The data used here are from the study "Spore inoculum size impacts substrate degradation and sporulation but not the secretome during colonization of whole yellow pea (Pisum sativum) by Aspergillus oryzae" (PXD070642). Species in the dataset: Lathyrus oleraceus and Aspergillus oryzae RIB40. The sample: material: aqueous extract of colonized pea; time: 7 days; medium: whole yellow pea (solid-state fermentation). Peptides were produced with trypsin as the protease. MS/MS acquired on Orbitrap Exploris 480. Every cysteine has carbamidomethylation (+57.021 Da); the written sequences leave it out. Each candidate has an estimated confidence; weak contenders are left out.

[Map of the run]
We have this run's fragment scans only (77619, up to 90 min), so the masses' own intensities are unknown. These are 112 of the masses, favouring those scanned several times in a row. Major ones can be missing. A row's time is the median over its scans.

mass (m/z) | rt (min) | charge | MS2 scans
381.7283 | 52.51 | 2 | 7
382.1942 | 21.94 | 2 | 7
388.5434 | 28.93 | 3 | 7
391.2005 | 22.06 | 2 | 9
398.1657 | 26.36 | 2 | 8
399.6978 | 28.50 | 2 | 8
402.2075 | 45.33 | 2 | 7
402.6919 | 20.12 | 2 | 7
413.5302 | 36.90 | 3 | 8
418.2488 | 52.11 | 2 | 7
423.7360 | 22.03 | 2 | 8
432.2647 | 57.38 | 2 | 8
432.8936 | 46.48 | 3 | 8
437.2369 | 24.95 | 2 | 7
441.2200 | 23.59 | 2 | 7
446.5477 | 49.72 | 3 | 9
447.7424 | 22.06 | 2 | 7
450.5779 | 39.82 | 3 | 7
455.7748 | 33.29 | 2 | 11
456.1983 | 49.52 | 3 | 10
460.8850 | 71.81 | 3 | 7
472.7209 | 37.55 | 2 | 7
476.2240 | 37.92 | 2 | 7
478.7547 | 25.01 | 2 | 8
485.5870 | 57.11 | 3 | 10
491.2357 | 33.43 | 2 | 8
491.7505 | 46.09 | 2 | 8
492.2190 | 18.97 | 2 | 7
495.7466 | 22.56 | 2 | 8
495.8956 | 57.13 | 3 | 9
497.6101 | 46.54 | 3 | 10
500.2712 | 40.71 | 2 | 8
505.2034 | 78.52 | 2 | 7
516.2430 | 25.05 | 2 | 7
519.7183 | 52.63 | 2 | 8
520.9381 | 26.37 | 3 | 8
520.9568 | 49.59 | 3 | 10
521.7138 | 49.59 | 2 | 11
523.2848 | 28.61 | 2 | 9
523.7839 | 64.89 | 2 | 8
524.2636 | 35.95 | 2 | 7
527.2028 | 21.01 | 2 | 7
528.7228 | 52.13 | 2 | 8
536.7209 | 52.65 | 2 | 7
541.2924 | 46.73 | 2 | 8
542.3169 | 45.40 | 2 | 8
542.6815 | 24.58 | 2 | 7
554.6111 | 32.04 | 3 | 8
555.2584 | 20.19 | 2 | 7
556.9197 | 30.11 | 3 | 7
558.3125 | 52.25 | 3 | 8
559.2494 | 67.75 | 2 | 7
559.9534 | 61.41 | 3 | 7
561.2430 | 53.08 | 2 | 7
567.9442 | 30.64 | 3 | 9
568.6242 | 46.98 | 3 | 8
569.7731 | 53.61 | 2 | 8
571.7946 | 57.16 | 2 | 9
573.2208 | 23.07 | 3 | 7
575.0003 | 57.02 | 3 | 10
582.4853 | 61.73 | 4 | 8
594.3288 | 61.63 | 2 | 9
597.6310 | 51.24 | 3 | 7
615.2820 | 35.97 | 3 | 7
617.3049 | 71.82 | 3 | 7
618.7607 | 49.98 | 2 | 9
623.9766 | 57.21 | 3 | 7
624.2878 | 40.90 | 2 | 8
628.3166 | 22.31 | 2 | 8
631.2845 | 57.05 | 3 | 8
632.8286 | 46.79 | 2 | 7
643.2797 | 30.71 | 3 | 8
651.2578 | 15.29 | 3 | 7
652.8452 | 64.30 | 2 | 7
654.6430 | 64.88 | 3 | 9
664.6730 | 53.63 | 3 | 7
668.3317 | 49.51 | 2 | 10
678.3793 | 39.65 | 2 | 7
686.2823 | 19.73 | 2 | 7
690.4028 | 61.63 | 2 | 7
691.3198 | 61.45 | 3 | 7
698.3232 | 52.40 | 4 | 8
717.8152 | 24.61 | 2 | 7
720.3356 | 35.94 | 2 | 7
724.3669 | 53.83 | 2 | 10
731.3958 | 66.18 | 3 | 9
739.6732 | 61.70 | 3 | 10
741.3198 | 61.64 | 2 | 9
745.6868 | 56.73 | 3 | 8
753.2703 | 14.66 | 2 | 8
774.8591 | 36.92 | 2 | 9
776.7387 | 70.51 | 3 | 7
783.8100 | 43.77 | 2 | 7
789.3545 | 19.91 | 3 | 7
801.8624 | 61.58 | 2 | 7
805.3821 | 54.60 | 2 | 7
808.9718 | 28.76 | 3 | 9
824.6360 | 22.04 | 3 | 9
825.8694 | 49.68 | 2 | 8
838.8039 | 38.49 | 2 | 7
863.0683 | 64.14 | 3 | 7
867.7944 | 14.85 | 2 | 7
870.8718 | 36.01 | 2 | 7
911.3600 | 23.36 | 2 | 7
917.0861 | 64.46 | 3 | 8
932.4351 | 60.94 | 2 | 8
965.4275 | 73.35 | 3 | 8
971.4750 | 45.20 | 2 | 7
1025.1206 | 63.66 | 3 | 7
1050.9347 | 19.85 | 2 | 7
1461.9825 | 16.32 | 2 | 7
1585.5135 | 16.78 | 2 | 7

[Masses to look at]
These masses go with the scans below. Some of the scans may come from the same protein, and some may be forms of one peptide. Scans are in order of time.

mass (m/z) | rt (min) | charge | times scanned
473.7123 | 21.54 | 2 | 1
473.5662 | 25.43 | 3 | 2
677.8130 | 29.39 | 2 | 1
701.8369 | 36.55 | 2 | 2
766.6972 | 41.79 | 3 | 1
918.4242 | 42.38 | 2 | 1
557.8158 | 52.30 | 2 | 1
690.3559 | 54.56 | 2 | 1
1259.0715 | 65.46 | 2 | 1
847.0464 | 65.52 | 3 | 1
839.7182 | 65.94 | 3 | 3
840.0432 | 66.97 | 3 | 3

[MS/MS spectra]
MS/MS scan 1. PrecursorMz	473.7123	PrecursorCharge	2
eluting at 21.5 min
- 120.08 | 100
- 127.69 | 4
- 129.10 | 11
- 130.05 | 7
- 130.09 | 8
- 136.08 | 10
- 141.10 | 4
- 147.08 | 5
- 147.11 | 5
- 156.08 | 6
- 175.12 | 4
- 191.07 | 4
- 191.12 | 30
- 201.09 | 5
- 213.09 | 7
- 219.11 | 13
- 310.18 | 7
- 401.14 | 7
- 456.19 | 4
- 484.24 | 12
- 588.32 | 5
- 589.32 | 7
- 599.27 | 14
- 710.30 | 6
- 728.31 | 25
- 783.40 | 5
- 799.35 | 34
Suggested sequence: FAEDSSYK
Conf.: 0.99
Source protein: Probable endo-xylogalacturonan hydrolase A (xghA, Q2UBD8)
What each peak is: 147.11 [y1], 310.18 [y2], 484.24 [y4], 599.27 [y5], 728.31 [y6], 799.35 [y7], 219.11 [b2], 129.10 [y1-18], 130.09 [y1-17], 710.30 [y6-18], 191.12 [a2], 201.09 [AE internal], 120.08 [imm(F)], 136.08 [imm(Y)]

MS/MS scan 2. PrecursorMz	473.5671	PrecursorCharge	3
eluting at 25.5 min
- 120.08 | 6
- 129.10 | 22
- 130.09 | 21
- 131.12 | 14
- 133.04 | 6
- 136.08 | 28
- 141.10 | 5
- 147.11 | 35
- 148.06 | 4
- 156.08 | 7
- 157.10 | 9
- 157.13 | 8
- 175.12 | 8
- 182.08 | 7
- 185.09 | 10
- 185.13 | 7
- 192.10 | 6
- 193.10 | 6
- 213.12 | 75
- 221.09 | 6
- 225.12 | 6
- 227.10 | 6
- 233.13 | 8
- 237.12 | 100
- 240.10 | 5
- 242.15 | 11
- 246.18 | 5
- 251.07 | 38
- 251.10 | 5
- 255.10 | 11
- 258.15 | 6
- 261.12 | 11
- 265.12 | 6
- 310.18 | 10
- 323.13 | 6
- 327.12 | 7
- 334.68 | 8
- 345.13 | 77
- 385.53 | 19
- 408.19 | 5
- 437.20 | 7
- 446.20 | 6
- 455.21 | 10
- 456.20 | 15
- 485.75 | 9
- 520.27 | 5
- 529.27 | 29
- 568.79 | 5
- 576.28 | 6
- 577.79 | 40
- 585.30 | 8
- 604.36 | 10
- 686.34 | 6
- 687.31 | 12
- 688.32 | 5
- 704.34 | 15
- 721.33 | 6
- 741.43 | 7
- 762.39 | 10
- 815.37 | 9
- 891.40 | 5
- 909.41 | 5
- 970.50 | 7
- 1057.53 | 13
Suggested sequence: TYPSGGDHGLSTVK
Conf.: 0.99
Source protein: Probable endo-xylogalacturonan hydrolase A (xghA, Q2UBD8)
What each peak is: 147.11 [y1], 246.18 [y2], 604.36 [y6], 741.43 [y7], 970.50 [y10], 485.75 [y10^2], 1057.53 [y11], 529.27 [y11^2], 577.79 [y12^2], 385.53 [y12^3], 265.12 [b2], 129.10 [y1-18], 130.09 [y1-17], 520.27 [y11-18^2], 568.79 [y12-18^2], 237.12 [a2], 258.15 [GLS internal], 136.08 [imm(Y)]

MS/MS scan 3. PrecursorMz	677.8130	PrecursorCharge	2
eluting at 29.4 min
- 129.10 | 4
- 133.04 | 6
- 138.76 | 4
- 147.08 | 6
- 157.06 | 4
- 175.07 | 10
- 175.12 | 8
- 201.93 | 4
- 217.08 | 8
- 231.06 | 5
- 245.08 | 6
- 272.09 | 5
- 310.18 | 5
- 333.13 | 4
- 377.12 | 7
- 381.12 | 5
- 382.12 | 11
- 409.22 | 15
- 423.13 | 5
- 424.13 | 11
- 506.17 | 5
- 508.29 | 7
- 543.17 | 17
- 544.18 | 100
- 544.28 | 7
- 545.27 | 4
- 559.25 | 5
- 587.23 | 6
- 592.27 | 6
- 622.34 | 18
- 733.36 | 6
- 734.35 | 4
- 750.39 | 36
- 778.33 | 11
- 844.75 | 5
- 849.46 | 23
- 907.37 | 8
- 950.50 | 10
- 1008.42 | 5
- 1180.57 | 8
Suggested sequence: SSDDTVQNVYAR
Conf.: 0.99
Source protein: Probable endo-xylogalacturonan hydrolase A (xghA, Q2UBD8)
What each peak is: 175.12 [y1], 409.22 [y3], 508.29 [y4], 622.34 [y5], 750.39 [y6], 849.46 [y7], 950.50 [y8], 1180.57 [y10], 175.07 [b2], 506.17 [b5], 733.36 [y6-17], 157.06 [b2-18], 272.09 [b3-18], 587.23 [b6-18], 147.08 [a2]

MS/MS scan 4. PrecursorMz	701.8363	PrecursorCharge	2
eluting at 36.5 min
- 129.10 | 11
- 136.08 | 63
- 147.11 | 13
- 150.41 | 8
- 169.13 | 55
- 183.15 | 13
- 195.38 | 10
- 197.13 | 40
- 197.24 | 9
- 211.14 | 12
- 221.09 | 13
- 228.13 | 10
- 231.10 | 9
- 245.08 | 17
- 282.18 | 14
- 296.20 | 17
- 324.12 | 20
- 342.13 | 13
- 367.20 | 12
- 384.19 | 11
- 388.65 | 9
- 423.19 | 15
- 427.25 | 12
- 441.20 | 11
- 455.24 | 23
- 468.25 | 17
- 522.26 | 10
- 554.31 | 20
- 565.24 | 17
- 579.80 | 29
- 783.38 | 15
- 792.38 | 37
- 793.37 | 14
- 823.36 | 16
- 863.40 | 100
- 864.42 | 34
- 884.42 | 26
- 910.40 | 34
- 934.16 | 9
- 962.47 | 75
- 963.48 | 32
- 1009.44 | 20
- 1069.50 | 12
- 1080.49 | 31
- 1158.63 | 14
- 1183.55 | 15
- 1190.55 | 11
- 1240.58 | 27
Suggested sequence: EDPVVANLNCGSK
Conf.: 0.99
Source protein: Probable endo-xylogalacturonan hydrolase A (xghA, Q2UBD8)
What each peak is: 147.11 [y1], 565.24 [y5], 792.38 [y7], 863.40 [y8], 962.47 [y9], 579.80 [y11^2], 245.08 [b2], 342.13 [b3], 441.20 [b4], 129.10 [y1-18], 324.12 [b3-18], 423.19 [b4-18], 522.26 [b5-18], 296.20 [PVV internal]

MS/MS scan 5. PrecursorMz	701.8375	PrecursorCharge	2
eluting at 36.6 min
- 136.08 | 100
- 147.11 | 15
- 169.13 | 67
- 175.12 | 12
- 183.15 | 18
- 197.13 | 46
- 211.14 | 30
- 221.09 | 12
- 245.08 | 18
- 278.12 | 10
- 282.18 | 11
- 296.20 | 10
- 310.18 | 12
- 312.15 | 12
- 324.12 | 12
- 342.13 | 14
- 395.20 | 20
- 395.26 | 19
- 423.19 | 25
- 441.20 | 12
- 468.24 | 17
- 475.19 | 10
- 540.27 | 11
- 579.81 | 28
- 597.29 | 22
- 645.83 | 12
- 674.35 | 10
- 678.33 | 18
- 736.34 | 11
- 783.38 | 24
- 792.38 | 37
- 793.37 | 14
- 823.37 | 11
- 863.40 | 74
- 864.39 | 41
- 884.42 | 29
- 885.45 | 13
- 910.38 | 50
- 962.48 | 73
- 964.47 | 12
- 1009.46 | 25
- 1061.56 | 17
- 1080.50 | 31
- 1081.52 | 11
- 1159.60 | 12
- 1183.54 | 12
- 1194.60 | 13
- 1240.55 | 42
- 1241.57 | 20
Same precursor as scan 4 and at about the same time. Recurring here: that scan's b2, b3, b4, y1, y7, y8, y9 and y11^2.
Suggested sequence: EDPVVANLNCGSK
Conf.: 0.99
Source protein: Probable endo-xylogalacturonan hydrolase A (xghA, Q2UBD8)
What each peak is: 147.11 [y1], 678.33 [y6], 792.38 [y7], 863.40 [y8], 962.48 [y9], 1061.56 [y10], 579.81 [y11^2], 245.08 [b2], 342.13 [b3], 441.20 [b4], 540.27 [b5], 324.12 [b3-18], 423.19 [b4-18], 296.20 [PVV internal], 312.15 [DPV internal]

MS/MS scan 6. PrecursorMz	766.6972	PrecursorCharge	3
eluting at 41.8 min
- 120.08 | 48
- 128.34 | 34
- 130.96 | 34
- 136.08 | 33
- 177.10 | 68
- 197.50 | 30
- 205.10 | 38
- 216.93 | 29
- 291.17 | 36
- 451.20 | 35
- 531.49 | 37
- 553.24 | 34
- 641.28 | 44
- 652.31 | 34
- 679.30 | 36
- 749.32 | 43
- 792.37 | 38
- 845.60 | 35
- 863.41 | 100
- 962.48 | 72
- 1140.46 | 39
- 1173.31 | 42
Suggested sequence: GFTGTTSDKEDPVVANLNCGSK picked at isotope +1
Conf.: 0.90
Source protein: Probable endo-xylogalacturonan hydrolase A (xghA, Q2UBD8)
What each peak is: 291.17 [y3], 451.20 [y4], 792.37 [y7], 863.41 [y8], 962.48 [y9], 205.10 [b2], 749.32 [b8-18], 177.10 [a2], 120.08 [imm(F)]

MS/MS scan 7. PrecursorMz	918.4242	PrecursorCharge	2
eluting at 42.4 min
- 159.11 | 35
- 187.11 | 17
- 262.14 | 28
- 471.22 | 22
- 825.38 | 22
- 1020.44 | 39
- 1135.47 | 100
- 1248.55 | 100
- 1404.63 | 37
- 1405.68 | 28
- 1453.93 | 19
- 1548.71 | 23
Suggested sequence: SVTGSGVIDGNGQESWDK
Conf.: 0.90
Source protein: Probable endo-xylogalacturonan hydrolase A (xghA, Q2UBD8)
What each peak is: 262.14 [y2], 1020.44 [y9], 1135.47 [y10], 1248.55 [y11], 1404.63 [y13], 1548.71 [y15], 825.38 [y16^2], 187.11 [b2], 471.22 [b6-18], 159.11 [a2]

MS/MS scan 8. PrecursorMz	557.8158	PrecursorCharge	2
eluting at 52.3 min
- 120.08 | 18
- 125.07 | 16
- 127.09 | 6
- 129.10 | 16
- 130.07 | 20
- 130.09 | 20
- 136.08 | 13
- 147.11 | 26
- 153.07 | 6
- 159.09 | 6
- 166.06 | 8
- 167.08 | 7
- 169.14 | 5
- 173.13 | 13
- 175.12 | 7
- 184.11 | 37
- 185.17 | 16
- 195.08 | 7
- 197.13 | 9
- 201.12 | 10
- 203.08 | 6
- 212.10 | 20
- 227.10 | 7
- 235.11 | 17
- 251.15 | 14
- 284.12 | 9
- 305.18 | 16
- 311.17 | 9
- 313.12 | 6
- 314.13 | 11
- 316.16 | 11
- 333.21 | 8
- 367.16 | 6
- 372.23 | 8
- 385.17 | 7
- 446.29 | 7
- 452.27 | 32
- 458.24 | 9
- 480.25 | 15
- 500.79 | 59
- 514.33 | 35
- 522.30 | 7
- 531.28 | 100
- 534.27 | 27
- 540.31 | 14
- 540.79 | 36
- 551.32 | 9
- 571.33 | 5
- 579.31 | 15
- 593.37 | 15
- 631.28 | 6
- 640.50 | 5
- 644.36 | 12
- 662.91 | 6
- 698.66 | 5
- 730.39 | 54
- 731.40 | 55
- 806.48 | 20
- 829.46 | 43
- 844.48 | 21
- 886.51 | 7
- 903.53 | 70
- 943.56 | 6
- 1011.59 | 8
Suggested sequence: NPPNVFISVK
Conf.: 0.98
Source protein: Probable endo-xylogalacturonan hydrolase A (xghA, Q2UBD8)
What each peak is: 147.11 [y1], 333.21 [y3], 446.29 [y4], 593.37 [y5], 806.48 [y7], 903.53 [y8], 452.27 [y8^2], 500.79 [y9^2], 212.10 [b2], 129.10 [y1-18], 130.09 [y1-17], 886.51 [y8-17], 195.08 [b2-17], 184.11 [a2], 311.17 [PNV internal], 458.24 [PNVF internal], 571.33 [PNVFI internal], 120.08 [imm(F)]

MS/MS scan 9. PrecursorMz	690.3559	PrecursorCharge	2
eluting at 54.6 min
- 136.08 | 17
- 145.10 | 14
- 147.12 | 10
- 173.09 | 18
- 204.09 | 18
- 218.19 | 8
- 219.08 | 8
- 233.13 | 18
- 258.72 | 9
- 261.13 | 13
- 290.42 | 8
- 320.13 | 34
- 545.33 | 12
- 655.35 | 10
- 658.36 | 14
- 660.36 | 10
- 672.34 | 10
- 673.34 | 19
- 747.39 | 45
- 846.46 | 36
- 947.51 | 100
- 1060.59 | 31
Suggested sequence: TAM[+15.9949]ITVSDIDGLK
Conf.: 0.99
Source protein: Probable endo-xylogalacturonan hydrolase A (xghA, Q2UBD8)
What each peak is: 147.12 [y1], 545.33 [y5], 660.36 [y6], 747.39 [y7], 846.46 [y8], 947.51 [y9], 1060.59 [y10], 173.09 [b2], 320.13 [b3], 145.10 [a2], 658.36 [parent-64^2], 219.08 [AM[+15.9949] internal], 233.13 [M[+15.9949]I-28 internal], 261.13 [M[+15.9949]I internal]

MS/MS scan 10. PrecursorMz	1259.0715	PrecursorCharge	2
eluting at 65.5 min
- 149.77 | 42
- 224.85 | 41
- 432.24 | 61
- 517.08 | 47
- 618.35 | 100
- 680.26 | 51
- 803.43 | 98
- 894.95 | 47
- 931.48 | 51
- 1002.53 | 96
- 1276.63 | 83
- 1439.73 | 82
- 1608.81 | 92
Suggested sequence: VTDFDNGCGLYCLAQGQSVGDLK
Conf.: 0.90
Source protein: DNA, SC011 (AO090011000266, Q2U0X3)
What each peak is: 432.24 [y4], 618.35 [y6], 803.43 [y8], 931.48 [y9], 1002.53 [y10], 1608.81 [y15]

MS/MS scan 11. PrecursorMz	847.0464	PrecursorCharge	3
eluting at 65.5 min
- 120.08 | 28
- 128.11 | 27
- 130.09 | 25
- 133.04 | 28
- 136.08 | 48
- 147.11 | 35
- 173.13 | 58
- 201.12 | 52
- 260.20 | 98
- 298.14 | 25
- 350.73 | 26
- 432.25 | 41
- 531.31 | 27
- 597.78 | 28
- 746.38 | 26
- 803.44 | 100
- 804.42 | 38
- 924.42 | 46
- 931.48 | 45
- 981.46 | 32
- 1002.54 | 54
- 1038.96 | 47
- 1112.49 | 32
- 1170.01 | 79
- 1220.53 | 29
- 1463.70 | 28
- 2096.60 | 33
Suggested sequence: unassigned

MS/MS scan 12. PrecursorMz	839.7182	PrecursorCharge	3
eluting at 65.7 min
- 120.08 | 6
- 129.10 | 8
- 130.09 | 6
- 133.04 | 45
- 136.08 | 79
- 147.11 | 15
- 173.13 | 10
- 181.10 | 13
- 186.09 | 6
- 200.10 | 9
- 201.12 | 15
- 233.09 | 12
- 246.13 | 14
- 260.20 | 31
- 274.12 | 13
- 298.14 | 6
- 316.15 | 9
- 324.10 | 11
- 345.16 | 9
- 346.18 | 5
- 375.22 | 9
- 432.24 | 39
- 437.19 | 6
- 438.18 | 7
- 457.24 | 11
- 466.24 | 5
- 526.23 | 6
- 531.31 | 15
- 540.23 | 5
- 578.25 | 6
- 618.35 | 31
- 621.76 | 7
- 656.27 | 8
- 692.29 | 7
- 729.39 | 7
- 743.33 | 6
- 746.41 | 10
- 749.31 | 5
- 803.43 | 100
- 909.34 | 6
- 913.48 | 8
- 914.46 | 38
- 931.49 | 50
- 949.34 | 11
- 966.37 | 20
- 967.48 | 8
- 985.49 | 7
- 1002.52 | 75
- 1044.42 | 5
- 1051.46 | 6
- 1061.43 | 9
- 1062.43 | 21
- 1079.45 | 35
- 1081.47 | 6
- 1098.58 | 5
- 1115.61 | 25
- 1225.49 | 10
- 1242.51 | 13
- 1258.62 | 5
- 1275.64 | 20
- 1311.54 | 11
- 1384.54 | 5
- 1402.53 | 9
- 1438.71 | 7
Same neutral mass as scan 10, at another charge and at about the same time. The peaks in common include that scan's y4, y6, y8, y9 and y10.
Suggested sequence: VTDFDNGCGLYCLAQGQSVGDLK
Conf.: 0.99
Source protein: DNA, SC011 (AO090011000266, Q2U0X3)
What each peak is: 147.11 [y1], 260.20 [y2], 375.22 [y3], 432.24 [y4], 531.31 [y5], 618.35 [y6], 746.41 [y7], 803.43 [y8], 931.49 [y9], 466.24 [y9^2], 1002.52 [y10], 1115.61 [y11], 1275.64 [y12], 1438.71 [y13], 201.12 [b2], 316.15 [b3], 578.25 [b5], 692.29 [b6], 749.31 [b7], 909.34 [b8], 966.37 [b9], 1079.45 [b10], 1242.51 [b11], 1402.53 [b12], 129.10 [y1-18], 130.09 [y1-17], 729.39 [y7-17], 913.48 [y9-18], 914.46 [y9-17], 457.24 [y9-18^2], 985.49 [y10-17], 1098.58 [y11-17], 1258.62 [y12-17], 298.14 [b3-18], 949.34 [b9-17], 1061.43 [b10-18], 1062.43 [b10-17], 1225.49 [b11-17], 1384.54 [b12-18], 173.13 [a2], 1051.46 [a10], 186.09 [QG internal], 200.10 [AQ internal], 246.13 [CL-28 internal], 274.12 [CL internal], 324.10 [YC internal], 345.16 [CLA internal], 120.08 [imm(F)], 133.04 [imm(C(cam))], 136.08 [imm(Y)]

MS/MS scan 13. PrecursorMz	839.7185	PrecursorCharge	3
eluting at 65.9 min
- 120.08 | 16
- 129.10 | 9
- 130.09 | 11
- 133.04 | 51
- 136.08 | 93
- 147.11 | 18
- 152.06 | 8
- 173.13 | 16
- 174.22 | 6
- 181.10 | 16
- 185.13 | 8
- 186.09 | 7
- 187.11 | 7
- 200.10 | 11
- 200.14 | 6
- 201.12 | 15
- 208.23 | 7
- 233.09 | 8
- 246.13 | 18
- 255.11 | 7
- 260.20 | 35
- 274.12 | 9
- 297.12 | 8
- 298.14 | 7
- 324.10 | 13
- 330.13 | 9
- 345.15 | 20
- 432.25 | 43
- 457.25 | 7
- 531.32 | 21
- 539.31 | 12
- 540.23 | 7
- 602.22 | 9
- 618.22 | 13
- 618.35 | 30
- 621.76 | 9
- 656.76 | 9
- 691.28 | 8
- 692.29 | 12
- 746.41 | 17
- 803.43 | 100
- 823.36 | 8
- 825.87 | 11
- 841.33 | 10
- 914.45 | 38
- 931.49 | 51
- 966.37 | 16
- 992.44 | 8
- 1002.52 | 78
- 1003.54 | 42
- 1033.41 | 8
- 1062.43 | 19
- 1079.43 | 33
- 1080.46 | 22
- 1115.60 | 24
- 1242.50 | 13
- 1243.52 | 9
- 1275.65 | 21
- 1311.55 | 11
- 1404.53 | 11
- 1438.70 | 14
Same precursor as scan 12 and at about the same time. Recurring here: that scan's y6, y7, y8, y9, y10, y11, y12 and y13.
Suggested sequence: VTDFDNGCGLYCLAQGQSVGDLK
Conf.: 0.99
Source protein: DNA, SC011 (AO090011000266, Q2U0X3)
What each peak is: 147.11 [y1], 260.20 [y2], 432.25 [y4], 531.32 [y5], 618.35 [y6], 746.41 [y7], 803.43 [y8], 931.49 [y9], 1002.52 [y10], 1115.60 [y11], 1275.65 [y12], 1438.70 [y13], 201.12 [b2], 692.29 [b6], 966.37 [b9], 1079.43 [b10], 1242.50 [b11], 129.10 [y1-18], 130.09 [y1-17], 914.45 [y9-17], 457.25 [y9-18^2], 298.14 [b3-18], 1062.43 [b10-17], 173.13 [a2], 185.13 [LA internal], 186.09 [QG internal], 187.11 [SV internal], 200.10 [AQ internal], 246.13 [CL-28 internal], 274.12 [CL internal], 324.10 [YC internal], 120.08 [imm(F)], 133.04 [imm(C(cam))], 136.08 [imm(Y)]

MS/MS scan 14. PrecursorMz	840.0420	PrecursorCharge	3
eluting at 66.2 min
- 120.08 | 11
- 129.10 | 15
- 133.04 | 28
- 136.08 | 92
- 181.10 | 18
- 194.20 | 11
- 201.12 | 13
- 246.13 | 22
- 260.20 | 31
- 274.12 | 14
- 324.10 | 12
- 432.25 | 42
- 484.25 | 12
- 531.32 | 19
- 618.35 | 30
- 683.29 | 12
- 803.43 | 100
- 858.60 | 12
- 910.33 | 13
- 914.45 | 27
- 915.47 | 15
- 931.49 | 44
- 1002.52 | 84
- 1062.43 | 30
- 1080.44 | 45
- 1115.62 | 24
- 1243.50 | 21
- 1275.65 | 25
Relative to scan 13, the neutral mass is about 0.97 Da heavier. Recurring here: that scan's y4, y5, y6, y8, y9, y10, y11 and y12.
Suggested sequence: VTDFDN[+0.9840]GCGLYCLAQGQSVGDLK
Conf.: 0.90
Source protein: DNA, SC011 (AO090011000266, Q2U0X3)
What each peak is: 260.20 [y2], 432.25 [y4], 531.32 [y5], 618.35 [y6], 803.43 [y8], 931.49 [y9], 1002.52 [y10], 1115.62 [y11], 1275.65 [y12], 201.12 [b2], 910.33 [b8], 1080.44 [b10], 1243.50 [b11], 129.10 [y1-18], 914.45 [y9-17], 1062.43 [b10-18], 274.12 [CL internal], 324.10 [YC internal], 120.08 [imm(F)], 133.04 [imm(C(cam))], 136.08 [imm(Y)]

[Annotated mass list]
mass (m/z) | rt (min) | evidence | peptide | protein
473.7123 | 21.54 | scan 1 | FAEDSSYK | xghA
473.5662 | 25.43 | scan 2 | TYPSGGDHGLSTVK | xghA
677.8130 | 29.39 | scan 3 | SSDDTVQNVYAR | xghA
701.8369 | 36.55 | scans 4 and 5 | EDPVVANLNCGSK | xghA
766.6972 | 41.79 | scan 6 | GFTGTTSDKEDPVVANLNCGSK picked at isotope +1 | xghA
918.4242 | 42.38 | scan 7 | SVTGSGVIDGNGQESWDK | xghA
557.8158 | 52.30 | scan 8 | NPPNVFISVK | xghA
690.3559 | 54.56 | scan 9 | TAM[+15.9949]ITVSDIDGLK | xghA
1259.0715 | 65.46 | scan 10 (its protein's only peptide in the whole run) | VTDFDNGCGLYCLAQGQSVGDLK | DNA, SC011 (Q2U0X3) (rests on one peptide)
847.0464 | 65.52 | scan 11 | unassigned | -
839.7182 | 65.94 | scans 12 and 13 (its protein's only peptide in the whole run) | VTDFDNGCGLYCLAQGQSVGDLK | DNA, SC011 (Q2U0X3) (rests on one peptide)
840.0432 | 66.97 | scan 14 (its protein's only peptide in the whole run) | VTDFDN[+0.9840]GCGLYCLAQGQSVGDLK | DNA, SC011 (Q2U0X3) (rests on one peptide)

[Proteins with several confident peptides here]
- Scans 1, 2, 3, 4, 5, 6, 7, 8 and 9: 8 peptides of Probable endo-xylogalacturonan hydrolase A (xghA, Q2UBD8). These scans cover residues 109-121, 124-149, 171-180, 261-272, 287-300 and 345-366 of its 406 residues.